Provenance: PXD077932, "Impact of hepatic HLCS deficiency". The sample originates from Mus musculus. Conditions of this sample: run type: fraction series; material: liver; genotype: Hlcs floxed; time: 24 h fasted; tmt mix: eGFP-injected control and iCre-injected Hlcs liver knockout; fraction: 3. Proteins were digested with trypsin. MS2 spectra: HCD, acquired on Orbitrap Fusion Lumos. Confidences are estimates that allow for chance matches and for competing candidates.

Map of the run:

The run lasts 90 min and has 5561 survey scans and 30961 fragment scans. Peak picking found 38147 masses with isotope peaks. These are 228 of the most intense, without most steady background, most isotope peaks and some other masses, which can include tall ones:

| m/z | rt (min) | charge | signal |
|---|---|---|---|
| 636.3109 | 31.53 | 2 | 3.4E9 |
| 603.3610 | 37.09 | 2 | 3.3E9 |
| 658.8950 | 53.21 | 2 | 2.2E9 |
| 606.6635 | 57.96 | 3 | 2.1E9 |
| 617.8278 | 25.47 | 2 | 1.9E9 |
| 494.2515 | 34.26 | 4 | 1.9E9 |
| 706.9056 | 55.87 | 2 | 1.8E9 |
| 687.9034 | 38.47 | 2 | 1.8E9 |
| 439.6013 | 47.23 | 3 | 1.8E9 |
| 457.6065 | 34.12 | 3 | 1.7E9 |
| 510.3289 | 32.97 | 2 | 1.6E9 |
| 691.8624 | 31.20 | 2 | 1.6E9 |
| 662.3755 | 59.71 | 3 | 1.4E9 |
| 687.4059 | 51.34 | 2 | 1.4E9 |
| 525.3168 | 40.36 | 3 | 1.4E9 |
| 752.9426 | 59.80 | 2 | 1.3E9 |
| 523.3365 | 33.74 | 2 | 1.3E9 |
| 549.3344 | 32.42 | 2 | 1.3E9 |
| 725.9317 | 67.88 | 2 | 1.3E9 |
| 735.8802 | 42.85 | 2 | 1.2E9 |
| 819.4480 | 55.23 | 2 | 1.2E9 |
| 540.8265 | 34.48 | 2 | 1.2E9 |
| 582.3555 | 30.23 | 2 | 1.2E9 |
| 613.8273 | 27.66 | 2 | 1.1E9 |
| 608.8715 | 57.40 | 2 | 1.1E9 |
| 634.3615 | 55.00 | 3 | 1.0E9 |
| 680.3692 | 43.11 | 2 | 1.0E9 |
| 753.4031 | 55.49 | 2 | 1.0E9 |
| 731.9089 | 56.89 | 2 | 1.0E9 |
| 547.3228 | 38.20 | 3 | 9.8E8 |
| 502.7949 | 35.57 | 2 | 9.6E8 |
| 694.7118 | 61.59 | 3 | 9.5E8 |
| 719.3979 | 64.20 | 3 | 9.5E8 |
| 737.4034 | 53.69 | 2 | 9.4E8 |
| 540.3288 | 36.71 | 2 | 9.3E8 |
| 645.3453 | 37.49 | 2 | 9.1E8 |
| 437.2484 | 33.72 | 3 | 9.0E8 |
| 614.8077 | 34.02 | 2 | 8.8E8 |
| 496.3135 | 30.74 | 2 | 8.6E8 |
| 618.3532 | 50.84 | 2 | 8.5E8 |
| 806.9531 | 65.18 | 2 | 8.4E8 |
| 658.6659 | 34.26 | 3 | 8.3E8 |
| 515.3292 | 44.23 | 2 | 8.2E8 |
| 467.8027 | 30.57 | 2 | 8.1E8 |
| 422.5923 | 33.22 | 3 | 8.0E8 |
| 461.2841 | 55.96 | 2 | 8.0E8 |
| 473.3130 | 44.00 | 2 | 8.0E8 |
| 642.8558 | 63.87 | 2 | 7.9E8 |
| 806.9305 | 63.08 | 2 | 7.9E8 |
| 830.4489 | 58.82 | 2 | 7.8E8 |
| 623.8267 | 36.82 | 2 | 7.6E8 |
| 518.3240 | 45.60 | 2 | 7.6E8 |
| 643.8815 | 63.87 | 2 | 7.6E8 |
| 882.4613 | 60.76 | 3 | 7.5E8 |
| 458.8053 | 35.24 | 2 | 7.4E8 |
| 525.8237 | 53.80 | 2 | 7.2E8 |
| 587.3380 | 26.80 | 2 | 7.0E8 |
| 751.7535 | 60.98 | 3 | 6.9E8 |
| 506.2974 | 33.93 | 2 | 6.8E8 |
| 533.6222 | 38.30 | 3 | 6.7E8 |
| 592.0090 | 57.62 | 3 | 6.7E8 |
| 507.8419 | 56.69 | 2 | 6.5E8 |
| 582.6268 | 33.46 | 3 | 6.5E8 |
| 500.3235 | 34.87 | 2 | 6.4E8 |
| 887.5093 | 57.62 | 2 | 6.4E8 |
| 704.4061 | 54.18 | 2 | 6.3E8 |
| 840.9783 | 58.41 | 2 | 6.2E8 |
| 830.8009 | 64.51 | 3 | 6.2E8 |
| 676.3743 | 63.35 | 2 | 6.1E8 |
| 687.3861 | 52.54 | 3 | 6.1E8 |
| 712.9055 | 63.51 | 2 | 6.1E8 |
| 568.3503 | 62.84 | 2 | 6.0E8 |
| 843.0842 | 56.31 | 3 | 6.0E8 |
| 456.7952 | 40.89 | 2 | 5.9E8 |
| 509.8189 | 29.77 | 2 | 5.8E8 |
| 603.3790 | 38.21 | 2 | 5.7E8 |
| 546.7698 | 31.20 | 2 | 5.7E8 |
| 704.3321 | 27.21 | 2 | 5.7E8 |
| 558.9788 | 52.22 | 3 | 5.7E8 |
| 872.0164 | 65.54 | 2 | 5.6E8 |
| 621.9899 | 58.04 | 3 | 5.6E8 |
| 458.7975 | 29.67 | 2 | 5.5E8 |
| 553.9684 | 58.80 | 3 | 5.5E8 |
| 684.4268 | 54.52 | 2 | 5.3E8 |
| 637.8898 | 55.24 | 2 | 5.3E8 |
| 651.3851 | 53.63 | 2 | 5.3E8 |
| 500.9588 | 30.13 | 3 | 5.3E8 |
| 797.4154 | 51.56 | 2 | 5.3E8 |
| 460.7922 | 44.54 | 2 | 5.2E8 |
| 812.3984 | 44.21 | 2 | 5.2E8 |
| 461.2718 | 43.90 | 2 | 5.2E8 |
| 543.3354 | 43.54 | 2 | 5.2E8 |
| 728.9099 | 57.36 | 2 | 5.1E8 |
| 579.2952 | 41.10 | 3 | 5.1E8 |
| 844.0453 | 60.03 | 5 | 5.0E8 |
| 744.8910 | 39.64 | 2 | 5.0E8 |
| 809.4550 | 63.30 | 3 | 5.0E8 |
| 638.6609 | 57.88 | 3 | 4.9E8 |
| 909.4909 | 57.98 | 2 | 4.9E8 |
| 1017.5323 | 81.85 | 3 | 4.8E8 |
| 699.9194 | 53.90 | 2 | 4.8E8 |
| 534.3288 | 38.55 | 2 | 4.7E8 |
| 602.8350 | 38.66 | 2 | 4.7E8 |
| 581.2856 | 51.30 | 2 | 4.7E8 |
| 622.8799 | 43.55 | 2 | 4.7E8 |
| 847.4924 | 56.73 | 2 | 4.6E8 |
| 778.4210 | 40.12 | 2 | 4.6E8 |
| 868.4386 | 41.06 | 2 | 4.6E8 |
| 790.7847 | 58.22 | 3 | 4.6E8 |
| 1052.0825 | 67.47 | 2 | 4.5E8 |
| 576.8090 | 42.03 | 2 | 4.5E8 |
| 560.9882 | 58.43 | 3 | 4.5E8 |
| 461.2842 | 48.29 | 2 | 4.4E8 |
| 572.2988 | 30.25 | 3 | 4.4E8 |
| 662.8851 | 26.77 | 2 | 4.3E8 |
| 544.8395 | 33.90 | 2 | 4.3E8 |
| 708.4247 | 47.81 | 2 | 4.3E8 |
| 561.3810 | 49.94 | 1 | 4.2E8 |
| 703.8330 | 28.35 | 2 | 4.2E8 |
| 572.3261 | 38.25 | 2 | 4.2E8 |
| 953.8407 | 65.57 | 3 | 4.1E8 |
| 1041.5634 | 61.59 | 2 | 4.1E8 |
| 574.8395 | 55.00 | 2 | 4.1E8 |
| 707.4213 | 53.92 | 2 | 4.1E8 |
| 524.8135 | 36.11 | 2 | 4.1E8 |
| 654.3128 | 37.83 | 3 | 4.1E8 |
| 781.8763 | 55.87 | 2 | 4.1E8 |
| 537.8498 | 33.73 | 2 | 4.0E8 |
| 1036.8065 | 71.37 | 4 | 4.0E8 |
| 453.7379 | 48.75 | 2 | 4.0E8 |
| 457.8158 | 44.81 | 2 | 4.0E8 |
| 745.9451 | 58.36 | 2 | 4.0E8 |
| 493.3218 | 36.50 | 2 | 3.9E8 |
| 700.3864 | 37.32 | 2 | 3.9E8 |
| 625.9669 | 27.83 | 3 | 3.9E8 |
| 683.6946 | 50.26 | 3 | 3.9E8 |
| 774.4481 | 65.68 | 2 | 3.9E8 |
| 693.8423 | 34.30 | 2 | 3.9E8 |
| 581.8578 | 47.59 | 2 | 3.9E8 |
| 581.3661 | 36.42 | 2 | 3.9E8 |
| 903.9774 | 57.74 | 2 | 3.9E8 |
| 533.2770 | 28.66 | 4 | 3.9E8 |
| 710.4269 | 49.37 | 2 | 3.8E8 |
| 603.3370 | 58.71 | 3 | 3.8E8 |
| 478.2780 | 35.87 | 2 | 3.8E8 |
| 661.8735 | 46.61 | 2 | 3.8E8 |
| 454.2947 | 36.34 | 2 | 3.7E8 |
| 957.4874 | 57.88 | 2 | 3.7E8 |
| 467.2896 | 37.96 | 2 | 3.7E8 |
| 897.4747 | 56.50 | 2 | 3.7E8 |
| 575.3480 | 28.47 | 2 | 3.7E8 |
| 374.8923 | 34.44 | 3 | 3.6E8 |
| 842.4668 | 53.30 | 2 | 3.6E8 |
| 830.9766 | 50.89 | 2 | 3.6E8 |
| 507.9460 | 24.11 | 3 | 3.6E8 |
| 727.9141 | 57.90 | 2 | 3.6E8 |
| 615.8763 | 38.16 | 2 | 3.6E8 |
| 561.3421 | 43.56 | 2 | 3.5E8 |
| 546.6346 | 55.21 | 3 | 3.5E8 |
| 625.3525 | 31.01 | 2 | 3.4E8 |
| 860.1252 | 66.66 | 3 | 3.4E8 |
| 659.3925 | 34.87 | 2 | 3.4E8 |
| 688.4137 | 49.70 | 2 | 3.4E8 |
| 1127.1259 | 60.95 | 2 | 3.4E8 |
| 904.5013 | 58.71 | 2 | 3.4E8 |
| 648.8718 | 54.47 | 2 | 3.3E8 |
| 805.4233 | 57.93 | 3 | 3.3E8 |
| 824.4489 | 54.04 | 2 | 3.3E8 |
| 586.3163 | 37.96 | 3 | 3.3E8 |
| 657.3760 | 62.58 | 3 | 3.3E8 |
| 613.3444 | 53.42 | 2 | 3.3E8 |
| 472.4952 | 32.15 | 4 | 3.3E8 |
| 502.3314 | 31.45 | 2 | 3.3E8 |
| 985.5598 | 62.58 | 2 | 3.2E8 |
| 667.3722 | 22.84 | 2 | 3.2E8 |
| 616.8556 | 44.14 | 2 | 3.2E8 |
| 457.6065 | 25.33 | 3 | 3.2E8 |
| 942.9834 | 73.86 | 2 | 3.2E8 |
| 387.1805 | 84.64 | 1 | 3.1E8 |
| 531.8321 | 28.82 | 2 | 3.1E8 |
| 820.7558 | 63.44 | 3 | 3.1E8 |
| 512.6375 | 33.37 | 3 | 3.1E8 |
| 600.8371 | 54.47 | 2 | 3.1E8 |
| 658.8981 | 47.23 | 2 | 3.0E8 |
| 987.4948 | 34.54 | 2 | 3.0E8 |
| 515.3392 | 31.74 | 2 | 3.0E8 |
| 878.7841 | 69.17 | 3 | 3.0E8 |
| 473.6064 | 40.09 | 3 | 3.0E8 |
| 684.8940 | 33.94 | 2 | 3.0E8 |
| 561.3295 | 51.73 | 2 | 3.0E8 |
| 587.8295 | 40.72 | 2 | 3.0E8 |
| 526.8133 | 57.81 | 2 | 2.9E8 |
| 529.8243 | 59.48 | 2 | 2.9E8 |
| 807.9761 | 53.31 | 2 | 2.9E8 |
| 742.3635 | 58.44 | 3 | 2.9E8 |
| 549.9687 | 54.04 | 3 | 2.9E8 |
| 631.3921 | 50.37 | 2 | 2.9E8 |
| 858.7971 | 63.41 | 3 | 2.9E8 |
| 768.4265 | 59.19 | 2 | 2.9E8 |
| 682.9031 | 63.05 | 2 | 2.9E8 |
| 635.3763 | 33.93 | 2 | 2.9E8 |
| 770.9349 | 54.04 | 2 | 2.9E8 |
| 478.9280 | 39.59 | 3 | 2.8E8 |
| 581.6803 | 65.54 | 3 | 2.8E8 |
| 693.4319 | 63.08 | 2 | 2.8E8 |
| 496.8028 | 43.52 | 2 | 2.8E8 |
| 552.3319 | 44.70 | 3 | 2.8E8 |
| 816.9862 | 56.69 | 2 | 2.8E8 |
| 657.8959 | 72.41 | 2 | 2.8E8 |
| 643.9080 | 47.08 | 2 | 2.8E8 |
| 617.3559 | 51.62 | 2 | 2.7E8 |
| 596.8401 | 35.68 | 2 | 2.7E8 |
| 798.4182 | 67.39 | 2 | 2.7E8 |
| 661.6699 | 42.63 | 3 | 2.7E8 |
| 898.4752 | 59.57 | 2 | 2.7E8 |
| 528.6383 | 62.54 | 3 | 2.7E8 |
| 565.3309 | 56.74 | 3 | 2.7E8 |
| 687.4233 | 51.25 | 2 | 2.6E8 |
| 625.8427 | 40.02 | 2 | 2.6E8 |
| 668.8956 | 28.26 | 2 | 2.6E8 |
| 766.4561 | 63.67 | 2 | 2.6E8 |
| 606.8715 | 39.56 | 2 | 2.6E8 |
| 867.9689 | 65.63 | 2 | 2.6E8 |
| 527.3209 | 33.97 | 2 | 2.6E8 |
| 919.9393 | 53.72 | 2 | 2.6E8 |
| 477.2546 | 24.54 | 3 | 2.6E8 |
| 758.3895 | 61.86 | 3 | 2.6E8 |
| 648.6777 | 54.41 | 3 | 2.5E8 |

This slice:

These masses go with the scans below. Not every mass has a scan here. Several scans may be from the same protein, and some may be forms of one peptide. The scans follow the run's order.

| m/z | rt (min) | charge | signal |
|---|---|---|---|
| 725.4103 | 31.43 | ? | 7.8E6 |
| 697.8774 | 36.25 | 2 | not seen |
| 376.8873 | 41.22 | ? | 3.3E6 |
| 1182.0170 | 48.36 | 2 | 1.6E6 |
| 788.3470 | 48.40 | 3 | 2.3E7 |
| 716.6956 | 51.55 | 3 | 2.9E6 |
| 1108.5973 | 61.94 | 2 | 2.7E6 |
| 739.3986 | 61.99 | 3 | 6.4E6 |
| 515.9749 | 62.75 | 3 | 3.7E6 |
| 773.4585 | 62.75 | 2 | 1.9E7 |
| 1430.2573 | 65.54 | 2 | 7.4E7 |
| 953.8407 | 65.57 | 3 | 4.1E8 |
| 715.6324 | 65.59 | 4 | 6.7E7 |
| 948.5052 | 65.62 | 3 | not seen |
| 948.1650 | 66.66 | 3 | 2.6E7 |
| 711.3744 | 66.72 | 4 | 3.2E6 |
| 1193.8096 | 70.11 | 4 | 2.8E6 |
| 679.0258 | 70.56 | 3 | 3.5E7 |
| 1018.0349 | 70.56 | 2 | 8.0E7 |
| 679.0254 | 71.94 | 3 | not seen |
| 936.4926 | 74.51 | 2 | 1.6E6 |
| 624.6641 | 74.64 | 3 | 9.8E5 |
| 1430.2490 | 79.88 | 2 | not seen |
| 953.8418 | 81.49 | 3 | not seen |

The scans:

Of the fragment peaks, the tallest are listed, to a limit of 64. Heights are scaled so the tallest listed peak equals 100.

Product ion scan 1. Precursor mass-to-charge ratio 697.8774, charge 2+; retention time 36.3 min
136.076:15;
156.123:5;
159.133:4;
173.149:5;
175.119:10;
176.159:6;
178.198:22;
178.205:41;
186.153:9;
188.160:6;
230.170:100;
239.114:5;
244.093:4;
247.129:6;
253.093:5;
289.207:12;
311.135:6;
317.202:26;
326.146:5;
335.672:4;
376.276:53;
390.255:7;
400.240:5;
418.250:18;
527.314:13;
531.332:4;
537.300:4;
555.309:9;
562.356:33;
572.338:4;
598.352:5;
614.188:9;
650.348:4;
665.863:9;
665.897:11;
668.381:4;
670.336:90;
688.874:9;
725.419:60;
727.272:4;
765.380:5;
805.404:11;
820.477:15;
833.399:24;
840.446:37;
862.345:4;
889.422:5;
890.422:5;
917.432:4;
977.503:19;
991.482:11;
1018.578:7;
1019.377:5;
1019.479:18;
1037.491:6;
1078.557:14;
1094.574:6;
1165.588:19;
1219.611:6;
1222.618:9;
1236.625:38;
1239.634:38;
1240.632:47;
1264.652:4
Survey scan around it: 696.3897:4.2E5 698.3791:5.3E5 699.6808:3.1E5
What each peak is: 376.276 [y1], 562.356 [y2], 725.419 [y3], 840.446 [y4], 977.503 [y5], 1078.557 [y6], 317.202 [b1], 418.250 [b2], 555.309 [b3], 670.336 [b4], 335.672 [b4^2], 833.399 [b5], 1019.479 [b6], 400.240 [b2-H2O], 537.300 [b3-H2O], 289.207 [a1], 390.255 [a2], 527.314 [a3], 805.404 [a5], 991.482 [a6], 688.874 [prec-H2O^2], 239.114 [internal TH], 253.093 [internal HD], 136.076 [imm(Y)], 230.170 [intact tag]
Candidates, best first:
1) [+229.1629]-STHDYWK[+229.1629]	99%
From: Inorganic pyrophosphatase (Ppa1, Q9D819)

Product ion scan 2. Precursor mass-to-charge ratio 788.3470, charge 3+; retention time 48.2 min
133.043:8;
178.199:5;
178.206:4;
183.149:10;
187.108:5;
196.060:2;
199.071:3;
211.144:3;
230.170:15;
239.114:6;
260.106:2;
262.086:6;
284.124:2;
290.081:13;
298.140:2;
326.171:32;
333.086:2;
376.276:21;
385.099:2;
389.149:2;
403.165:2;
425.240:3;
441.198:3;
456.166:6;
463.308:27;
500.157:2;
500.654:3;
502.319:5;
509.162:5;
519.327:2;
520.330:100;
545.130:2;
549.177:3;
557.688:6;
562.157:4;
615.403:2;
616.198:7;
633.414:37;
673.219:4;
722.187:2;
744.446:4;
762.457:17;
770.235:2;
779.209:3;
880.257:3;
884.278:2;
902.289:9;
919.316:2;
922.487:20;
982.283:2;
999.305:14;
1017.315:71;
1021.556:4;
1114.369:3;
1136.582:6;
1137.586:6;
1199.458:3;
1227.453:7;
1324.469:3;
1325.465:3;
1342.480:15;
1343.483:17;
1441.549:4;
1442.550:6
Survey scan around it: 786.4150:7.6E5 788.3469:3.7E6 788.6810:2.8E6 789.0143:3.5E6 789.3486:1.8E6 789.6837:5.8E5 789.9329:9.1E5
What each peak is: 376.276 [y1], 463.308 [y2], 520.330 [y3], 633.414 [y4], 762.457 [y5], 922.487 [y6], 1021.556 [y7], 1136.582 [y8], 239.114 [b2], 456.166 [b4], 616.198 [b5], 673.219 [b6], 902.289 [b8], 1017.315 [b9], 509.162 [b9^2], 1114.369 [b10], 557.688 [b10^2], 1227.453 [b11], 1342.480 [b12], 1441.549 [b13], 502.319 [y3-H2O], 615.403 [y4-H2O], 744.446 [y5-H2O], 770.235 [b7-H2O], 884.278 [b8-H2O], 999.305 [b9-H2O], 500.157 [b9-H2O^2], 549.177 [b10-NH3^2], 1324.469 [b12-H2O], 1325.465 [b12-NH3], 1199.458 [a11], 183.149 [internal PI-CO], 211.144 [internal PI], 260.106 [internal VC[+57.0215]], 262.086 [internal C[+57.0215]E-CO], 290.081 [internal C[+57.0215]E], 326.171 [internal DPI], 333.086 [internal C[+57.0215]GD], 389.149 [internal VC[+57.0215]E], 403.165 [internal C[+57.0215]EI], 425.240 [internal PIDV], 441.198 [internal DPID], 133.043 [imm(C(cam))], 230.170 [intact tag], 1137.586 [y8 isotope], 1343.483 [b12 isotope], 1442.550 [b13 isotope]
Candidates, best first:
1) HTGC[+57.0215]C[+57.0215]GDNDPIDVC[+57.0215]EIGSK[+229.1629]	99%
From: Inorganic pyrophosphatase (Ppa1, Q9D819)

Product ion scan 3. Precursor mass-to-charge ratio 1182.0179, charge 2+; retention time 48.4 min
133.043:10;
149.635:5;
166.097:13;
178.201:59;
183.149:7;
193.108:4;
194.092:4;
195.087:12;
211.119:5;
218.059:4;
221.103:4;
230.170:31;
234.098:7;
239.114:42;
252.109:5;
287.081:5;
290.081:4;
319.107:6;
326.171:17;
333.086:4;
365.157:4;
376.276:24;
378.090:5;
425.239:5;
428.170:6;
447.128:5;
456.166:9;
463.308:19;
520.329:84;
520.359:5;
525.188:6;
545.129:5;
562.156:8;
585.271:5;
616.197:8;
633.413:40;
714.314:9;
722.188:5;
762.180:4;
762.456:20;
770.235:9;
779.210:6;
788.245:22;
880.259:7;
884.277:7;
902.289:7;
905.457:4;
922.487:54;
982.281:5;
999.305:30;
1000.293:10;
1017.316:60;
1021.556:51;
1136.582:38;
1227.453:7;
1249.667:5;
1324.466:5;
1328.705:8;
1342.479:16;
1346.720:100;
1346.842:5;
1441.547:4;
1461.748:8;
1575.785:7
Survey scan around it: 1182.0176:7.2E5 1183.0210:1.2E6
Same neutral mass as scan 2, at another charge and at about the same time. Shared peaks include scan 2's y1, y2, y3, y4, y5, y6, y7 and y8.
What each peak is: 376.276 [y1], 463.308 [y2], 520.329 [y3], 633.413 [y4], 762.456 [y5], 922.487 [y6], 1021.556 [y7], 1136.582 [y8], 1249.667 [y9], 1346.720 [y10], 1461.748 [y11], 1575.785 [y12], 239.114 [b2], 456.166 [b4], 616.197 [b5], 788.245 [b7], 902.289 [b8], 1017.316 [b9], 1227.453 [b11], 1342.479 [b12], 1441.547 [b13], 905.457 [y6-NH3], 1328.705 [y10-H2O], 221.103 [b2-H2O], 770.235 [b7-H2O], 884.277 [b8-H2O], 999.305 [b9-H2O], 1000.293 [b9-NH3], 1324.466 [b12-H2O], 211.119 [a2], 428.170 [a4], 218.059 [internal GC[+57.0215]], 290.081 [internal C[+57.0215]E], 319.107 [internal TGC[+57.0215]], 326.171 [internal DPI], 333.086 [internal C[+57.0215]GD], 378.090 [internal GC[+57.0215]C[+57.0215]], 425.239 [internal PIDV], 447.128 [internal C[+57.0215]GDN], 585.271 [internal PIDVC[+57.0215]], 714.314 [internal PIDVC[+57.0215]E], 133.043 [imm(C(cam))], 230.170 [intact tag]
Candidates, best first:
1) HTGC[+57.0215]C[+57.0215]GDNDPIDVC[+57.0215]EIGSK[+229.1629]	99%
From: Inorganic pyrophosphatase (Ppa1, Q9D819)

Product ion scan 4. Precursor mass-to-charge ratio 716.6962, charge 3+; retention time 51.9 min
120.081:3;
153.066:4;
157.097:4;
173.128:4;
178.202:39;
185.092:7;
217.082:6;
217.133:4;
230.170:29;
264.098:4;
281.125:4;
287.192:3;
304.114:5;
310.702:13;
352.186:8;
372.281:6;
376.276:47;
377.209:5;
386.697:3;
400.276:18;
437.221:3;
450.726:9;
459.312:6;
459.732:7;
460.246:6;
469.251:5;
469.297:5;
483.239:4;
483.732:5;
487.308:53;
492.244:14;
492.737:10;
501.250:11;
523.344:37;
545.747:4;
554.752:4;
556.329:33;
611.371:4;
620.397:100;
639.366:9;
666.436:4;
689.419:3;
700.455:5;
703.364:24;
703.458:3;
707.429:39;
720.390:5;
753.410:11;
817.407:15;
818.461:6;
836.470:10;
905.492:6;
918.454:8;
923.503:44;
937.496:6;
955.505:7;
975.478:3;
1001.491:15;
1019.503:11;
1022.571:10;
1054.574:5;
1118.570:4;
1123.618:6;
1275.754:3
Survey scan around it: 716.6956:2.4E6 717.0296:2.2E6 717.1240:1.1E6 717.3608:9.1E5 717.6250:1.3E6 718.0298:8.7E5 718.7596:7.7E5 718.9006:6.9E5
What each peak is: 376.276 [y1], 523.344 [y2], 620.397 [y3], 310.702 [y3^2], 707.429 [y4], 836.470 [y5], 923.503 [y6], 1022.571 [y7], 1123.618 [y8], 287.192 [b1], 400.276 [b2], 487.308 [b3], 689.419 [y4-H2O], 818.461 [y5-H2O], 905.492 [y6-H2O], 469.297 [b3-H2O], 372.281 [a2], 459.312 [a3], 157.097 [internal SP-CO], 185.092 [internal SP], 217.082 [internal SE], 304.114 [internal SES], 120.081 [imm(F)], 230.170 [intact tag]
Candidates, best first:
1) [+229.1629]-GISC[+57.0215]M[+31.9898]NTTVSESPFK[+229.1629]	90%
From: Inorganic pyrophosphatase (Ppa1, Q9D819)

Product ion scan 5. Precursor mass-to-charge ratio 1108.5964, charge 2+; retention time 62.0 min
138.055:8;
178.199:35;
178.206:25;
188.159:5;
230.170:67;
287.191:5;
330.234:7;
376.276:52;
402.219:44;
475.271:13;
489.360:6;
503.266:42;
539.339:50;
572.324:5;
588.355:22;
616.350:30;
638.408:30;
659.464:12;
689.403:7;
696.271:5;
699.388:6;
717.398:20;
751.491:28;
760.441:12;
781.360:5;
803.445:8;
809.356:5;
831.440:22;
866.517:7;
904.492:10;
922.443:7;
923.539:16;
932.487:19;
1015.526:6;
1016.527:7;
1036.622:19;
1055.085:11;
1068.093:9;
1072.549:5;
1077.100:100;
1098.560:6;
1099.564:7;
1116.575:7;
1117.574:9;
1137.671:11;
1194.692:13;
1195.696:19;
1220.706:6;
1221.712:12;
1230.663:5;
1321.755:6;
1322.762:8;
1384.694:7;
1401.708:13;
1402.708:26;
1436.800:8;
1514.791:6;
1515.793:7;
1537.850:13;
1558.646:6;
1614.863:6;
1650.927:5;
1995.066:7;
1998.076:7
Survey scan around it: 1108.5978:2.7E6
What each peak is: 376.276 [y1], 539.339 [y2], 638.408 [y3], 751.491 [y4], 866.517 [y5], 923.539 [y6], 1036.622 [y7], 1137.671 [y8], 287.191 [b1], 402.219 [b2], 503.266 [b3], 616.350 [b4], 717.398 [b5], 831.440 [b6], 932.487 [b7], 1220.706 [y9-CH4SO], 1321.755 [y10-CH4SO], 699.388 [b5-H2O], 1015.526 [b8-CH4SO], 1116.575 [b9-CH4SO], 1401.708 [b12-CH4SO], 1514.791 [b13-CH4SO], 475.271 [a3], 588.355 [a4], 689.403 [a5], 803.445 [a6], 904.492 [a7], 230.170 [intact tag], 1016.527 [b8-CH4SO isotope], 1117.574 [b9-CH4SO isotope], 1322.762 [y10-CH4SO isotope], 1515.793 [b13-CH4SO isotope]
Candidates, best first:
1) [+229.1629]-GDTITNTM[+15.9949]TLGDIVYK[+229.1629]	99%
From: Fatty acid-binding protein, liver (Fabp1, P12710)

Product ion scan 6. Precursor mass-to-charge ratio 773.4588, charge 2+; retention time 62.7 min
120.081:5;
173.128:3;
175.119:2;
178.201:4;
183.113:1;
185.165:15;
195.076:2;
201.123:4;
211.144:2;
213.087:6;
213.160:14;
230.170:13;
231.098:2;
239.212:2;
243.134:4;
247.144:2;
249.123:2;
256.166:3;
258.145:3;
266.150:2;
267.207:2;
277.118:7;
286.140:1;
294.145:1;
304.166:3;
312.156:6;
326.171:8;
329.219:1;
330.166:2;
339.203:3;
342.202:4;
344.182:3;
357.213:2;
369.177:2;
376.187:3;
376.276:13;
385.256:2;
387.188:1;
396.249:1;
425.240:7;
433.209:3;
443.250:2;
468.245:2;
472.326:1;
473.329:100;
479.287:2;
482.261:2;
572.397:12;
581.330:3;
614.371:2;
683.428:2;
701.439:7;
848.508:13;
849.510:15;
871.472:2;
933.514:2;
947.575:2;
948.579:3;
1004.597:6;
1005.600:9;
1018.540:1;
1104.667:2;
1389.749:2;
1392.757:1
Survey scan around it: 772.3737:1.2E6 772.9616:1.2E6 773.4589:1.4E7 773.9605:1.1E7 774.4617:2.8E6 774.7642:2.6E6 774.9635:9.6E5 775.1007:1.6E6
What each peak is: 376.276 [y1], 473.329 [y2], 572.397 [y3], 701.439 [y4], 848.508 [y5], 947.575 [y6], 1004.597 [y7], 213.160 [b2], 342.202 [b3], 443.250 [b4], 683.428 [y4-H2O], 425.240 [b4-H2O], 581.330 [b6-H2O], 185.165 [a2], 173.128 [internal TV-CO], 183.113 [internal TV-H2O], 201.123 [internal TV], 213.087 [internal ET-H2O], 231.098 [internal ET], 243.134 [internal LE], 247.144 [internal VF], 249.123 [internal FE-CO], 256.166 [internal VGV], 258.145 [internal TVG], 277.118 [internal FE], 304.166 [internal GVF], 312.156 [internal ETV-H2O], 326.171 [internal EVP], 330.166 [internal ETV], 344.182 [internal LET], 357.213 [internal TVGV], 376.187 [internal VFE], 387.188 [internal ETVG], 433.209 [internal GVFE], 120.081 [imm(F)], 230.170 [intact tag]
Candidates, best first:
1) VLETVGVFEVPK[+229.1629]	99%
From: Polymerase delta-interacting protein 2 (Poldip2, Q91VA6)

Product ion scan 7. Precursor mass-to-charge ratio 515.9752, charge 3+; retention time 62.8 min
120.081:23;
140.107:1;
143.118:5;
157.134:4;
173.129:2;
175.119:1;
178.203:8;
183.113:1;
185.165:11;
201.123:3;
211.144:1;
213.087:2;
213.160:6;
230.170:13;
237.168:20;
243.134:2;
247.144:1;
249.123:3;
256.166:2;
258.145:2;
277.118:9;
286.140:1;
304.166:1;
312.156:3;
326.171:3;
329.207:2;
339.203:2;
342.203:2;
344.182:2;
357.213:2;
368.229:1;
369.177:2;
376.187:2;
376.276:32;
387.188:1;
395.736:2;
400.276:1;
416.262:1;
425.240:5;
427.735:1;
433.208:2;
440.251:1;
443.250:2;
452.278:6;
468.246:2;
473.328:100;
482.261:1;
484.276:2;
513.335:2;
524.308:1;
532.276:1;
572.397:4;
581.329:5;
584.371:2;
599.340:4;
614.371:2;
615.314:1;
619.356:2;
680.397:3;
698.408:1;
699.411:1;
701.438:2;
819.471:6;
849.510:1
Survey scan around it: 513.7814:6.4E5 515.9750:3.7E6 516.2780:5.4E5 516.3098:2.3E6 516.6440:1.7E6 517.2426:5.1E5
Same neutral mass as scan 6, at another charge and at about the same time. Shared peaks include scan 6's b2, b3, b4, y1, y2, y3 and y4.
What each peak is: 376.276 [y1], 473.328 [y2], 237.168 [y2^2], 572.397 [y3], 701.438 [y4], 213.160 [b2], 342.203 [b3], 443.250 [b4], 599.340 [b6], 698.408 [b7], 425.240 [b4-H2O], 524.308 [b5-H2O], 581.329 [b6-H2O], 680.397 [b7-H2O], 185.165 [a2], 173.129 [internal TV-CO], 183.113 [internal TV-H2O], 201.123 [internal TV], 243.134 [internal LE], 247.144 [internal VF], 249.123 [internal FE-CO], 256.166 [internal VGV], 258.145 [internal TVG], 277.118 [internal FE], 304.166 [internal GVF], 326.171 [internal EVP], 344.182 [internal LET], 357.213 [internal TVGV], 376.187 [internal VFE], 387.188 [internal ETVG], 433.208 [internal GVFE], 120.081 [imm(F)], 230.170 [intact tag]
Candidates, best first:
1) VLETVGVFEVPK[+229.1629]	99%
From: Polymerase delta-interacting protein 2 (Poldip2, Q91VA6)

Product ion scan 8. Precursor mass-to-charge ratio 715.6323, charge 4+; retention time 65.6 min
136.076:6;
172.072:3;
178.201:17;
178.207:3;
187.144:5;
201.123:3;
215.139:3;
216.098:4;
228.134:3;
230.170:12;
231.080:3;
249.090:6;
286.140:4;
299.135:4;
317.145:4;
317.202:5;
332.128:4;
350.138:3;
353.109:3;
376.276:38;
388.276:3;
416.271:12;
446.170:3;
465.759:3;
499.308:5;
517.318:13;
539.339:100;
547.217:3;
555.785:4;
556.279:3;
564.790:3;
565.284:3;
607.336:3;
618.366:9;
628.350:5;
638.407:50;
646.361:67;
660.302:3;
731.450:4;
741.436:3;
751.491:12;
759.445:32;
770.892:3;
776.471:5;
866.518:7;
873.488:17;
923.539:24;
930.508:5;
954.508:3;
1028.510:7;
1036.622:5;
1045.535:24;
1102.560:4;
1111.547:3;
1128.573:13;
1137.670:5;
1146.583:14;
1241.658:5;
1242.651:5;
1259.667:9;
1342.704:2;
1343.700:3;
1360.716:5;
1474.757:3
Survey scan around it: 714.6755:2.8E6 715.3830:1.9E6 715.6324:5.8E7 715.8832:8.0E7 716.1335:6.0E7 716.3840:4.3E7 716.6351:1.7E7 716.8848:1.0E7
Relative to scan 5, this peptide measures about 643.32 Da heavier. The peaks in common include scan 5's y1, y2, y3, y4, y5, y6, y7 and y8. Moved by the same mass: that scan's b1 to 930.508 (b7 here), b2 to 1045.535 (b8 here), b3 to 1146.583 (b9 here), b4 to 1259.667 (b10 here), b5 to 1360.716 (b11 here).
What each peak is: 376.276 [y1], 539.339 [y2], 638.407 [y3], 751.491 [y4], 866.518 [y5], 923.539 [y6], 1036.622 [y7], 1137.670 [y8], 317.202 [b1], 416.271 [b2], 517.318 [b3], 646.361 [b4], 759.445 [b5], 873.488 [b6], 930.508 [b7], 1045.535 [b8], 1146.583 [b9], 1259.667 [b10], 1360.716 [b11], 1474.757 [b12], 499.308 [b3-H2O], 628.350 [b4-H2O], 741.436 [b5-H2O], 1028.510 [b8-NH3], 1128.573 [b9-H2O], 1241.658 [b10-H2O], 1242.651 [b10-NH3], 1342.704 [b11-H2O], 1343.700 [b11-NH3], 388.276 [a2], 618.366 [a4], 731.450 [a5], 172.072 [internal NG], 187.144 [internal TI-CO], 201.123 [internal VT], 215.139 [internal TI], 216.098 [internal TN], 228.134 [internal LN], 231.080 [internal TM[+15.9949]-H2O], 249.090 [internal TM[+15.9949]], 286.140 [internal LGD], 299.135 [internal TNT-H2O], 317.145 [internal TNT], 332.128 [internal TM[+15.9949]T-H2O], 350.138 [internal TM[+15.9949]T], 136.076 [imm(Y)], 230.170 [intact tag]
Candidates, best first:
1) [+229.1629]-SVTELNGDTITNTM[+15.9949]TLGDIVYK[+229.1629]	99%
From: Fatty acid-binding protein, liver (Fabp1, P12710)

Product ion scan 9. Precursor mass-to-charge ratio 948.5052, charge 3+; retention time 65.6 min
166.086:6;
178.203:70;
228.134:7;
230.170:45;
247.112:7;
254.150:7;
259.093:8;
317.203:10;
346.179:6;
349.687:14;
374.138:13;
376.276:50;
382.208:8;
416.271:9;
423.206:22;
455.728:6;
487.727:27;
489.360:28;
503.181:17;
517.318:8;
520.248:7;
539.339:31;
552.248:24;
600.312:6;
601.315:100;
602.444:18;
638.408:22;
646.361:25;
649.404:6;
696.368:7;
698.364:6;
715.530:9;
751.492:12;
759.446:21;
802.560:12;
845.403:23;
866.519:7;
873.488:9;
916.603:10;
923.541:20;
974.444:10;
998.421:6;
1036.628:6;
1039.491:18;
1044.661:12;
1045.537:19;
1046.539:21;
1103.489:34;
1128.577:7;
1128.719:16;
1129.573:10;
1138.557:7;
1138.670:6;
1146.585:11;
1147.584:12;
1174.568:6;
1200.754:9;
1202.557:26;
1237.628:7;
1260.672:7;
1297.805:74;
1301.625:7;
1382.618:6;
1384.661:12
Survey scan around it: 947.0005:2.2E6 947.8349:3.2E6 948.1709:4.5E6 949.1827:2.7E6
Against scan 8, this peptide measures about 16.01 Da lighter. Recurring here: scan 8's b9, y1, y2, y3, y4, y5, y6 and y7.
What each peak is: 376.276 [y1], 539.339 [y2], 638.408 [y3], 751.492 [y4], 866.519 [y5], 923.541 [y6], 1036.628 [y7], 317.203 [b1], 416.271 [b2], 517.318 [b3], 646.361 [b4], 759.446 [b5], 873.488 [b6], 1045.537 [b8], 1146.585 [b9], 1128.577 [b9-H2O], 346.179 [internal MTL], 230.170 [intact tag], 1046.539 [b8 isotope], 1129.573 [b9-H2O isotope], 1147.584 [b9 isotope]
Candidates, best first:
1) [+229.1629]-SVTELNGDTITNTMTLGDIVYK[+229.1629]	99%
From: Fatty acid-binding protein, liver (Fabp1, P12710)

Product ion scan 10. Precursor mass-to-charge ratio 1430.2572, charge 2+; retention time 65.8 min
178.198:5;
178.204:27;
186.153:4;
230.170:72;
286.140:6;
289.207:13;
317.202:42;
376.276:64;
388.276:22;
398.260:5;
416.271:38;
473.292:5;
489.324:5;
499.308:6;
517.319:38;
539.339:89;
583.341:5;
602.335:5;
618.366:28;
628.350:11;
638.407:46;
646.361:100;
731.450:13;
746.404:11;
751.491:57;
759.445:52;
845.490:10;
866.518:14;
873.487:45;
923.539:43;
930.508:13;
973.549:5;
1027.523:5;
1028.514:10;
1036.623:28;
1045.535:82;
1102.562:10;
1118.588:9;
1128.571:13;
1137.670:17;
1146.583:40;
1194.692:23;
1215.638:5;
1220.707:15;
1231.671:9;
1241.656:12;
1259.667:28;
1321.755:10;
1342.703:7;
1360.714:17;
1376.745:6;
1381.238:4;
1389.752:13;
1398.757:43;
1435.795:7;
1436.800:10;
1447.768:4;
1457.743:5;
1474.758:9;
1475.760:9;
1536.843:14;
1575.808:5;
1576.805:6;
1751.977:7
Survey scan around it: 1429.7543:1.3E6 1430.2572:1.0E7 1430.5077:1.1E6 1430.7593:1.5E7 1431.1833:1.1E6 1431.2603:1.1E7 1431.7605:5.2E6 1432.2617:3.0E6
Same neutral mass as scan 8, in a different charge state and at about the same time. The peaks in common include that scan's y1, y2, y3, y4, y5, y6, y7 and y8.
What each peak is: 376.276 [y1], 539.339 [y2], 638.407 [y3], 751.491 [y4], 866.518 [y5], 923.539 [y6], 1036.623 [y7], 1137.670 [y8], 317.202 [b1], 416.271 [b2], 517.319 [b3], 646.361 [b4], 759.445 [b5], 873.487 [b6], 930.508 [b7], 1045.535 [b8], 1146.583 [b9], 1259.667 [b10], 1360.714 [b11], 1474.758 [b12], 1575.808 [b13], 1220.707 [y9-CH4SO], 1321.755 [y10-CH4SO], 1435.795 [y11-CH4SO], 1536.843 [y12-CH4SO], 398.260 [b2-H2O], 499.308 [b3-H2O], 628.350 [b4-H2O], 1027.523 [b8-H2O], 1028.514 [b8-NH3], 1128.571 [b9-H2O], 1241.656 [b10-H2O], 1342.703 [b11-H2O], 1457.743 [b12-NH3], 289.207 [a1], 388.276 [a2], 489.324 [a3], 618.366 [a4], 731.450 [a5], 845.490 [a6], 1118.588 [a9], 1231.671 [a10], 286.140 [internal LGD], 230.170 [intact tag], 1436.800 [y11-CH4SO isotope], 1475.760 [b12 isotope], 1576.805 [b13 isotope]
Candidates, best first:
1) [+229.1629]-SVTELNGDTITNTM[+15.9949]TLGDIVYK[+229.1629]	99%
From: Fatty acid-binding protein, liver (Fabp1, P12710)

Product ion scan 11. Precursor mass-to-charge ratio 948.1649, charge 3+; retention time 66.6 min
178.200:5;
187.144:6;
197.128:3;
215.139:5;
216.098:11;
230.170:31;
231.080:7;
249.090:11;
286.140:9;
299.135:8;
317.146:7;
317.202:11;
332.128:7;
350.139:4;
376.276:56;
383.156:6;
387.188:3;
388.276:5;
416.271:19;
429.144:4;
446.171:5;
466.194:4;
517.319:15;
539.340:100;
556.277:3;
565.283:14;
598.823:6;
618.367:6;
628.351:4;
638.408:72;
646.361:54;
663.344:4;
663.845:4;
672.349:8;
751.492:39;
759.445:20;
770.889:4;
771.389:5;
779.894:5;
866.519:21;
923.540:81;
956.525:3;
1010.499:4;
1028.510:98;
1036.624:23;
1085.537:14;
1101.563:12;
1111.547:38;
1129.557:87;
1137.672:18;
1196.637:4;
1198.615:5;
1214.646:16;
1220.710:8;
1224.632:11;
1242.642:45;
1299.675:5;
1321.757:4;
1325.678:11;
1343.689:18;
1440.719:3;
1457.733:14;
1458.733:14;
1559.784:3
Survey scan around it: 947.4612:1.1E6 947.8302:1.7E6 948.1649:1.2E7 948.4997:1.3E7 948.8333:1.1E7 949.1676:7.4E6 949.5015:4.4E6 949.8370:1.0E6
Relative to scan 10, the neutral mass is about 17.03 Da lighter. Shared peaks include that scan's y1, y2, y3, y4, y5, y6, y7 and y8. Moved by the same mass: scan 10's b8 to 1028.510, b9 to 1129.557, b10 to 1242.642, b11 to 1343.689, b12 to 1457.733.
What each peak is: 376.276 [y1], 539.340 [y2], 638.408 [y3], 751.492 [y4], 866.519 [y5], 923.540 [y6], 1036.624 [y7], 1137.672 [y8], 317.202 [b1], 416.271 [b2], 517.319 [b3], 646.361 [b4], 759.445 [b5], 1028.510 [b8], 1129.557 [b9], 1242.642 [b10], 1343.689 [b11], 1457.733 [b12], 1220.710 [y9-CH4SO], 1321.757 [y10-CH4SO], 628.351 [b4-H2O], 1010.499 [b8-H2O], 1111.547 [b9-H2O], 1224.632 [b10-H2O], 1325.678 [b11-H2O], 1440.719 [b12-NH3], 388.276 [a2], 618.367 [a4], 1101.563 [a9], 1214.646 [a10], 187.144 [internal TI-CO], 197.128 [internal TI-H2O], 215.139 [internal TI], 216.098 [internal TN], 231.080 [internal TM[+15.9949]-H2O], 249.090 [internal TM[+15.9949]], 286.140 [internal LGD], 299.135 [internal TNT-H2O], 317.146 [internal TNT], 332.128 [internal TM[+15.9949]T-H2O], 350.139 [internal TM[+15.9949]T], 383.156 [internal LN[-17.0265]GD], 387.188 [internal GDTI], 230.170 [intact tag], 1458.733 [b12 isotope]
Candidates, best first:
1) [+229.1629]-SVTELN[-17.0265]GDTITNTM[+15.9949]TLGDIVYK[+229.1629]	70%
From: Fatty acid-binding protein, liver (Fabp1, P12710), if the peptide is right

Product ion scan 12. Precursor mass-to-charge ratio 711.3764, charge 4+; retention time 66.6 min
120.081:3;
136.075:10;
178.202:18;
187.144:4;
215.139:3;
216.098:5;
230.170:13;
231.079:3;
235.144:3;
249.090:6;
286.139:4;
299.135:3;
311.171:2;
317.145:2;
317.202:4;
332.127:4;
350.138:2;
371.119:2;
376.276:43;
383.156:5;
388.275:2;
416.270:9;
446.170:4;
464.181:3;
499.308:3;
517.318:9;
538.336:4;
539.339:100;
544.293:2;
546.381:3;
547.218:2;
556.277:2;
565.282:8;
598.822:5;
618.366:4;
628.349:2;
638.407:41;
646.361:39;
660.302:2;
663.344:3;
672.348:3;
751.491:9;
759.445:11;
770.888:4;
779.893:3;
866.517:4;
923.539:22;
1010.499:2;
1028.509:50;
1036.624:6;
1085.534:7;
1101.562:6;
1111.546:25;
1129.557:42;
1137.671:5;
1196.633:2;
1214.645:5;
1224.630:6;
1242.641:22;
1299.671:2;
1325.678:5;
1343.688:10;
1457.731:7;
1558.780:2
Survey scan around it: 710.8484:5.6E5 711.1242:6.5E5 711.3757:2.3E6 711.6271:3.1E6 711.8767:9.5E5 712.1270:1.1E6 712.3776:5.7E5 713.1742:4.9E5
Against scan 10, the neutral mass is about 17.02 Da lighter. The peaks in common include scan 10's y1, y2, y3, y4, y5, y6, y7 and y8. Shifted by that mass: scan 10's b8 to 1028.509, b9 to 1129.557, b10 to 1242.641, b11 to 1343.688, b12 to 1457.731.
What each peak is: 376.276 [y1], 539.339 [y2], 638.407 [y3], 751.491 [y4], 866.517 [y5], 923.539 [y6], 1036.624 [y7], 1137.671 [y8], 317.202 [b1], 416.270 [b2], 517.318 [b3], 646.361 [b4], 759.445 [b5], 1028.509 [b8], 1129.557 [b9], 1242.641 [b10], 1343.688 [b11], 1457.731 [b12], 1558.780 [b13], 499.308 [b3-H2O], 628.349 [b4-H2O], 1010.499 [b8-H2O], 1111.546 [b9-H2O], 1224.630 [b10-H2O], 1325.678 [b11-H2O], 388.275 [a2], 618.366 [a4], 1101.562 [a9], 1214.645 [a10], 187.144 [internal TI-CO], 215.139 [internal TI], 216.098 [internal TN], 231.079 [internal TM[+15.9949]-H2O], 249.090 [internal TM[+15.9949]], 286.139 [internal LGD], 299.135 [internal TNT-H2O], 317.145 [internal TNT], 332.127 [internal TM[+15.9949]T-H2O], 350.138 [internal TM[+15.9949]T], 371.119 [internal N[-17.0265]GDT], 383.156 [internal LN[-17.0265]GD], 464.181 [internal TNTM[+15.9949]], 136.075 [imm(Y)], 230.170 [intact tag]
Candidates, best first:
1) [+229.1629]-SVTELN[-17.0265]GDTITNTM[+15.9949]TLGDIVYK[+229.1629]	70%
From: Fatty acid-binding protein, liver (Fabp1, P12710), if the peptide is right

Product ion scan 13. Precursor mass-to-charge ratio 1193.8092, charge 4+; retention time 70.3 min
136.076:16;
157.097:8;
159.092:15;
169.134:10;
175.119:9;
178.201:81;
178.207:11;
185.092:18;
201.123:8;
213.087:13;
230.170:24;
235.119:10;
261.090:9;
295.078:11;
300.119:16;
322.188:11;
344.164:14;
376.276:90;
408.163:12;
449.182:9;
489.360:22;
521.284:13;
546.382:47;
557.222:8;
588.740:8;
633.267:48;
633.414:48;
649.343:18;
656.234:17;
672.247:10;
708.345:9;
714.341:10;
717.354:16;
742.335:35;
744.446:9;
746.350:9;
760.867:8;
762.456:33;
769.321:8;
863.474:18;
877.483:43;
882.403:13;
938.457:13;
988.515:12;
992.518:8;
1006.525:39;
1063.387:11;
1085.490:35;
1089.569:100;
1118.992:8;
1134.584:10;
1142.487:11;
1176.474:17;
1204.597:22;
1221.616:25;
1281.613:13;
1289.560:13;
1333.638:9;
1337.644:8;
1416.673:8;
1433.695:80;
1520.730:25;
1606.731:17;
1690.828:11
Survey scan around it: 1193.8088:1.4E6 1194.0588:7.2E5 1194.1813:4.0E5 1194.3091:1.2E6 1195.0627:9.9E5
What each peak is: none made
Candidates, best first: unknown

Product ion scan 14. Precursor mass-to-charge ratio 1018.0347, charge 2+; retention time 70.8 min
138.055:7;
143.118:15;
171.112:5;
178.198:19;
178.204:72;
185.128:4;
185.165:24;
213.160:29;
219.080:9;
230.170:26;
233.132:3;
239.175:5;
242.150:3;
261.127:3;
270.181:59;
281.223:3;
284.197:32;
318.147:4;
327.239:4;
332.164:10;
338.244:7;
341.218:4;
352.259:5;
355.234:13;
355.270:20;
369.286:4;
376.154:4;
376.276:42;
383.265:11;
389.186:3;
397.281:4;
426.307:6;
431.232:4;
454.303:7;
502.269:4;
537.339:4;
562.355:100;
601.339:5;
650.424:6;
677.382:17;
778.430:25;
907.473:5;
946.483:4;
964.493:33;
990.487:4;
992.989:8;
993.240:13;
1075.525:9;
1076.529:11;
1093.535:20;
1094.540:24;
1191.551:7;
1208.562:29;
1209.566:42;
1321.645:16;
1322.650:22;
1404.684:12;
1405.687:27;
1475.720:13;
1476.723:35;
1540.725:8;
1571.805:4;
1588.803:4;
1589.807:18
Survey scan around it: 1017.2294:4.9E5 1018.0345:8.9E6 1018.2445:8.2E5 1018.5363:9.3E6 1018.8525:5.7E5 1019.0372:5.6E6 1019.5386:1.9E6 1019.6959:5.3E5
What each peak is: 376.276 [y1], 562.355 [y2], 677.382 [y3], 778.430 [y4], 907.473 [y5], 964.493 [y6], 1093.535 [y7], 1208.562 [y8], 1321.645 [y9], 213.160 [b2], 270.181 [b3], 383.265 [b4], 946.483 [y6-H2O], 1075.525 [y7-H2O], 1404.684 [y10-CH4SO], 1475.720 [y11-CH4SO], 1588.803 [y12-CH4SO], 650.424 [b7-CH4SO], 185.165 [a2], 355.270 [a4], 143.118 [internal LG-CO], 171.112 [internal LG], 185.128 [internal LA], 219.080 [internal AM[+15.9949]], 233.132 [internal M[+15.9949]I-CO], 261.127 [internal M[+15.9949]I], 284.197 [internal LGI], 332.164 [internal LAM[+15.9949]], 355.234 [internal GILA], 376.154 [internal M[+15.9949]ID], 397.281 [internal LGIL], 230.170 [intact tag], 1076.529 [y7-H2O isotope], 1094.540 [y7 isotope], 1209.566 [y8 isotope], 1322.650 [y9 isotope]
Candidates, best first:
1) VLGILAM[+15.9949]IDEGETDWK[+229.1629]	98%
From: Inorganic pyrophosphatase (Ppa1, Q9D819)

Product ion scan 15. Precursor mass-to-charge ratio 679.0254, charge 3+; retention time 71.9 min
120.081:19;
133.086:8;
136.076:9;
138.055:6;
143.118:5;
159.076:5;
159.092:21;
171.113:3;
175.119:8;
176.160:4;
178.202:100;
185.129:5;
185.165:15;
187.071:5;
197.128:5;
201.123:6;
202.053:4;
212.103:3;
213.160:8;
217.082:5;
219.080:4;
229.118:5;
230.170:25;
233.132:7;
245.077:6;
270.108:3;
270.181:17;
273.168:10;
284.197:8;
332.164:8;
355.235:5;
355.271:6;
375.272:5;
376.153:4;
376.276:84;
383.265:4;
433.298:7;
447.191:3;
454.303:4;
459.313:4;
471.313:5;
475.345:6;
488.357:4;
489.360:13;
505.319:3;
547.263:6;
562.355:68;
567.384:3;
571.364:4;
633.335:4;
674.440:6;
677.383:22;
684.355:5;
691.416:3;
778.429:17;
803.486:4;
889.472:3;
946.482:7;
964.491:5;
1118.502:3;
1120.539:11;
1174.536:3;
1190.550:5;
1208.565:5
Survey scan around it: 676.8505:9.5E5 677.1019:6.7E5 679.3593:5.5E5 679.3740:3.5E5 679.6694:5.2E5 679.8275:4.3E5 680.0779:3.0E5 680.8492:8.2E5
Same neutral mass as scan 14, at another charge. Shared peaks include that scan's b3, b4, y1, y2, y3, y4, y6 and y8.
What each peak is: 376.276 [y1], 562.355 [y2], 677.383 [y3], 778.429 [y4], 964.491 [y6], 1208.565 [y8], 213.160 [b2], 270.181 [b3], 383.265 [b4], 567.384 [b6], 273.168 [y2-NH3^2], 946.482 [y6-H2O], 1190.550 [y8-H2O], 185.165 [a2], 355.271 [a4], 143.118 [internal LG-CO], 159.076 [internal EG-CO], 171.113 [internal LG], 185.129 [internal LA], 187.071 [internal EG], 201.123 [internal ID-CO], 217.082 [internal TD], 219.080 [internal AM[+15.9949]], 229.118 [internal ID], 245.077 [internal DE], 284.197 [internal LGI], 332.164 [internal LAM[+15.9949]], 355.235 [internal GILA], 376.153 [internal M[+15.9949]ID], 447.191 [internal AM[+15.9949]ID], 159.092 [imm(W)], 230.170 [intact tag]
Candidates, best first:
1) VLGILAM[+15.9949]IDEGETDWK[+229.1629]	99%
From: Inorganic pyrophosphatase (Ppa1, Q9D819)

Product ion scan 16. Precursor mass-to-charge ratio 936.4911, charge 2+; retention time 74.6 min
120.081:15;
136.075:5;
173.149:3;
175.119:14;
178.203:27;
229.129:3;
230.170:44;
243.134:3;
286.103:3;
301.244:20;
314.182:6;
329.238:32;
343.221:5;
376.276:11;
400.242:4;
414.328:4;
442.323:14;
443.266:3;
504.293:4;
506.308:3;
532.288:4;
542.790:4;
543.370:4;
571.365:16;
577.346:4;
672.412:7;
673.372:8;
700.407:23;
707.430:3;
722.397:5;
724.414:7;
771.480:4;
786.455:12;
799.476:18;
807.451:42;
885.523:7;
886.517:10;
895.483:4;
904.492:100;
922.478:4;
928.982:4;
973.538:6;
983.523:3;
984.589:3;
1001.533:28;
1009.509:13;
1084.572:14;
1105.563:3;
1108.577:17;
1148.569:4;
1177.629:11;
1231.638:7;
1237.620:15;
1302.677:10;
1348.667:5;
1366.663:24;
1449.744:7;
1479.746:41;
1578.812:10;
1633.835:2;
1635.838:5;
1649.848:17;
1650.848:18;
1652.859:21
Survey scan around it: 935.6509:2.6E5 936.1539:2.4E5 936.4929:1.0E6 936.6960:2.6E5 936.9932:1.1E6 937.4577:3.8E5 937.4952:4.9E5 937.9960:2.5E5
What each peak is: 175.119 [y1], 506.308 [y4], 577.346 [y5], 724.414 [y6], 329.238 [b1], 442.323 [b2], 571.365 [b3], 700.407 [b4], 799.476 [b5], 1001.533 [b7], 1148.569 [b8], 229.129 [y2-NH3], 807.451 [y7-CH4SO], 922.478 [y8-CH4SO], 1009.509 [y9-CH4SO], 1108.577 [y10-CH4SO], 1237.620 [y11-CH4SO], 1366.663 [y12-CH4SO], 1479.746 [y13-CH4SO], 983.523 [b7-H2O], 1084.572 [b8-CH4SO], 1231.638 [b9-CH4SO], 1302.677 [b10-CH4SO], 1348.667 [b10-H2O], 1449.744 [b11-CH4SO], 301.244 [a1], 414.328 [a2], 543.370 [a3], 672.412 [a4], 771.480 [a5], 973.538 [a7], 904.492 [prec-CH4SO^2], 120.081 [imm(F)], 230.170 [intact tag]
Candidates, best first:
1) [+229.1629]-VIEEVSDM[+15.9949]FAFIAR	99%
From: Prolyl endopeptidase (Prep, Q9QUR6)

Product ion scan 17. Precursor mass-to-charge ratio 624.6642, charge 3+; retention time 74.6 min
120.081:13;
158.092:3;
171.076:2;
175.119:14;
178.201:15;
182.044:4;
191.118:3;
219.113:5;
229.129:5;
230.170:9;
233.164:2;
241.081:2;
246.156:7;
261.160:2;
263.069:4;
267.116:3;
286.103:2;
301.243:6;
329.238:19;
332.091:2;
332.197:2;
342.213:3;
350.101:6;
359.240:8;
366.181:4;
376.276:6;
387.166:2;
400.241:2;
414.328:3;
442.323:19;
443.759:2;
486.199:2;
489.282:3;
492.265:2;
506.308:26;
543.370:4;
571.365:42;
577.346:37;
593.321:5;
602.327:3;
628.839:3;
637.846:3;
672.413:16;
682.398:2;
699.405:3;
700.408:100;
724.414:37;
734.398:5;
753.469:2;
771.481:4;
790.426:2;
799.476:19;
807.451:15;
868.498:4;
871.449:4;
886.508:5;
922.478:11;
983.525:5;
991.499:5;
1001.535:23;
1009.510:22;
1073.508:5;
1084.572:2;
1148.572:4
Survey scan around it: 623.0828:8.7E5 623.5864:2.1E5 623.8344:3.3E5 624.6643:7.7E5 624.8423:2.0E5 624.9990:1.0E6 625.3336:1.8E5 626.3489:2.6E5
The same neutral mass as scan 16, in a different charge state and at about the same time. The peaks in common include scan 16's b4, b5, b7, b8, y1, y4, y5 and y6.
What each peak is: 175.119 [y1], 246.156 [y2], 359.240 [y3], 506.308 [y4], 577.346 [y5], 724.414 [y6], 871.449 [y7], 1073.508 [y9], 329.238 [b1], 442.323 [b2], 571.365 [b3], 700.408 [b4], 799.476 [b5], 886.508 [b6], 1001.535 [b7], 1148.572 [b8], 158.092 [y1-NH3], 229.129 [y2-NH3], 342.213 [y3-NH3], 489.282 [y4-NH3], 807.451 [y7-CH4SO], 922.478 [y8-CH4SO], 1009.510 [y9-CH4SO], 682.398 [b4-H2O], 868.498 [b6-H2O], 983.525 [b7-H2O], 1084.572 [b8-CH4SO], 301.243 [a1], 414.328 [a2], 543.370 [a3], 672.413 [a4], 771.481 [a5], 191.118 [internal FA-CO], 219.113 [internal FA], 233.164 [internal FI-CO], 261.160 [internal FI], 263.069 [internal DM[+15.9949]], 332.091 [internal SDM[+15.9949]-H2O], 332.197 [internal AFI], 350.101 [internal SDM[+15.9949]], 366.181 [internal FAF], 120.081 [imm(F)], 230.170 [intact tag]
Candidates, best first:
1) [+229.1629]-VIEEVSDM[+15.9949]FAFIAR	99%
From: Prolyl endopeptidase (Prep, Q9QUR6)

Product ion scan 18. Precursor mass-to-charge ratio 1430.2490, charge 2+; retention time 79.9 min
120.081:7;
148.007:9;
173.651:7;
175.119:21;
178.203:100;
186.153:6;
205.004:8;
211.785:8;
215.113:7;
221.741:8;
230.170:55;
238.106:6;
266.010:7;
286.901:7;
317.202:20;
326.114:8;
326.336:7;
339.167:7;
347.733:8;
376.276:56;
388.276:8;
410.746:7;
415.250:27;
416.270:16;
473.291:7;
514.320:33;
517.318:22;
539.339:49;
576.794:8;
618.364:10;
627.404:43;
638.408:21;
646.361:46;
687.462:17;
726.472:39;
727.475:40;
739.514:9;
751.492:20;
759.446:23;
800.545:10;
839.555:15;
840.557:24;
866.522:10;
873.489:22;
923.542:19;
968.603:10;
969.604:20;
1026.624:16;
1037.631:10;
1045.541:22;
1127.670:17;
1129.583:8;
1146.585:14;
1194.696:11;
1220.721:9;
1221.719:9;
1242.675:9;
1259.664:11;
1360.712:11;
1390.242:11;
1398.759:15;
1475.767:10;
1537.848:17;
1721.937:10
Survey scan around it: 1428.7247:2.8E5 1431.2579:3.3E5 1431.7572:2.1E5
The same precursor as scan 10, but 14 min later. Recurring here: that scan's b10, b11, y1, y2, y3, y4, y5 and y6.
What each peak is: 376.276 [y1], 539.339 [y2], 638.408 [y3], 751.492 [y4], 866.522 [y5], 923.542 [y6], 317.202 [b1], 416.270 [b2], 517.318 [b3], 646.361 [b4], 759.446 [b5], 873.489 [b6], 1045.541 [b8], 1146.585 [b9], 1259.664 [b10], 1360.712 [b11], 388.276 [a2], 618.364 [a4], 230.170 [intact tag]
Candidates, best first:
1) [+229.1629]-SVTELNGDTITNTM[+15.9949]TLGDIVYK[+229.1629]	90%
From: Fatty acid-binding protein, liver (Fabp1, P12710)

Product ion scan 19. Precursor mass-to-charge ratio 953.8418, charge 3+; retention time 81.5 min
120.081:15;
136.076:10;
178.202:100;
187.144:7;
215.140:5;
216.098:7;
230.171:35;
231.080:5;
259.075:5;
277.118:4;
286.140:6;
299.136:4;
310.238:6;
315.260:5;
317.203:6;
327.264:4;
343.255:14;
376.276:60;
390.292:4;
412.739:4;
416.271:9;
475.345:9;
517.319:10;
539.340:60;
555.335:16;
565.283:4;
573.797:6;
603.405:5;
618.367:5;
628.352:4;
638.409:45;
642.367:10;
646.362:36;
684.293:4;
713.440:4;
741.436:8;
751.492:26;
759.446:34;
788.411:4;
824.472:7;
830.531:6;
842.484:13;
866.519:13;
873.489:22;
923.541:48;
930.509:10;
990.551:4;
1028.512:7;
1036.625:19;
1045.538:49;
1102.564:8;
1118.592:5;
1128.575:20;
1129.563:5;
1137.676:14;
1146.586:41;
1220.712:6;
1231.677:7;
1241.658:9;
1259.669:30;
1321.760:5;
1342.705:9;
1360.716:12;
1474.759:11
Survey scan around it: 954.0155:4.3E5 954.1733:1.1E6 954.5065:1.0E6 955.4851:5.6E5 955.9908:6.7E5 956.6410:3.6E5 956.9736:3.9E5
The same neutral mass as scan 8, in a different charge state, but 16 min later. Shared peaks include that scan's y1, y2, y3, y4, y5, y6, y7 and y8.
What each peak is: 376.276 [y1], 539.340 [y2], 638.409 [y3], 751.492 [y4], 866.519 [y5], 923.541 [y6], 1036.625 [y7], 1137.676 [y8], 317.203 [b1], 416.271 [b2], 517.319 [b3], 646.362 [b4], 759.446 [b5], 873.489 [b6], 930.509 [b7], 1045.538 [b8], 1146.586 [b9], 1259.669 [b10], 1360.716 [b11], 1474.759 [b12], 1220.712 [y9-CH4SO], 1321.760 [y10-CH4SO], 628.352 [b4-H2O], 741.436 [b5-H2O], 1028.512 [b8-NH3], 1128.575 [b9-H2O], 1129.563 [b9-NH3], 1241.658 [b10-H2O], 1342.705 [b11-H2O], 618.367 [a4], 1118.592 [a9], 1231.677 [a10], 187.144 [internal TI-CO], 215.140 [internal TI], 216.098 [internal TN], 286.140 [internal LGD], 136.076 [imm(Y)], 230.171 [intact tag]
Candidates, best first:
1) [+229.1629]-SVTELNGDTITNTM[+15.9949]TLGDIVYK[+229.1629]	99%
From: Fatty acid-binding protein, liver (Fabp1, P12710)

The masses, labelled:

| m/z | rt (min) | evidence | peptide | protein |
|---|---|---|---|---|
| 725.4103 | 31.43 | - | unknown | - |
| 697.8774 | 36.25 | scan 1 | [+229.1629]-STHDYWK[+229.1629] | Ppa1 |
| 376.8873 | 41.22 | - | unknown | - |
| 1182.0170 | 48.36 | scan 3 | HTGC[+57.0215]C[+57.0215]GDNDPIDVC[+57.0215]EIGSK[+229.1629] | Ppa1 |
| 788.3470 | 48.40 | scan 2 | HTGC[+57.0215]C[+57.0215]GDNDPIDVC[+57.0215]EIGSK[+229.1629] | Ppa1 |
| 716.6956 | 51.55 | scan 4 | [+229.1629]-GISC[+57.0215]M[+31.9898]NTTVSESPFK[+229.1629] | Ppa1 |
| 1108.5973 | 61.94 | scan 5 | [+229.1629]-GDTITNTM[+15.9949]TLGDIVYK[+229.1629] | Fabp1 |
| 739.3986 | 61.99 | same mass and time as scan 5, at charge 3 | [+229.1629]-GDTITNTM[+15.9949]TLGDIVYK[+229.1629] | Fabp1 |
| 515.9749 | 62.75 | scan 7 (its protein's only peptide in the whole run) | VLETVGVFEVPK[+229.1629] | Poldip2 (rests on one peptide) |
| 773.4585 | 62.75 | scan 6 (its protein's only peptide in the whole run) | VLETVGVFEVPK[+229.1629] | Poldip2 (rests on one peptide) |
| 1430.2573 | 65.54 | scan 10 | [+229.1629]-SVTELNGDTITNTM[+15.9949]TLGDIVYK[+229.1629] | Fabp1 |
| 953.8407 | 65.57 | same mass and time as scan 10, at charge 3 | [+229.1629]-SVTELNGDTITNTM[+15.9949]TLGDIVYK[+229.1629] | Fabp1 |
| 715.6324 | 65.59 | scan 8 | [+229.1629]-SVTELNGDTITNTM[+15.9949]TLGDIVYK[+229.1629] | Fabp1 |
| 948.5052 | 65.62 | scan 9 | [+229.1629]-SVTELNGDTITNTMTLGDIVYK[+229.1629] | Fabp1 |
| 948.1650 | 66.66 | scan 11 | [+229.1629]-SVTELN[-17.0265]GDTITNTM[+15.9949]TLGDIVYK[+229.1629] (uncertain) | Fabp1, if the peptide is right |
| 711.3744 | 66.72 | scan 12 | [+229.1629]-SVTELN[-17.0265]GDTITNTM[+15.9949]TLGDIVYK[+229.1629] (uncertain) | Fabp1, if the peptide is right |
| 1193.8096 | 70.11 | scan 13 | unknown | - |
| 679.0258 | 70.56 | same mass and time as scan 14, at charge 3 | VLGILAM[+15.9949]IDEGETDWK[+229.1629] | Ppa1 |
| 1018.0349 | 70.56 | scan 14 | VLGILAM[+15.9949]IDEGETDWK[+229.1629] | Ppa1 |
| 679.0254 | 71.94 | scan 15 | VLGILAM[+15.9949]IDEGETDWK[+229.1629] | Ppa1 |
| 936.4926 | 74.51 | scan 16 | [+229.1629]-VIEEVSDM[+15.9949]FAFIAR | Prep |
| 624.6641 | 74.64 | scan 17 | [+229.1629]-VIEEVSDM[+15.9949]FAFIAR | Prep |
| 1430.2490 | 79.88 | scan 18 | [+229.1629]-SVTELNGDTITNTM[+15.9949]TLGDIVYK[+229.1629] | Fabp1 |
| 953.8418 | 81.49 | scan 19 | [+229.1629]-SVTELNGDTITNTM[+15.9949]TLGDIVYK[+229.1629] | Fabp1 |

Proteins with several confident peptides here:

- Scans 1, 2, 3, 4, 14 and 15: 4 peptides of Inorganic pyrophosphatase (Ppa1, Q9D819). These scans cover residues 110-128, 140-155, 222-228 and 239-253 of its 289 residues.
- Scans 5, 8, 9, 10, 18 and 19: 2 peptides of Fatty acid-binding protein, liver (Fabp1, P12710). These scans cover residues 100-121 of its 127 residues. Scans 11 and 12 may belong here too.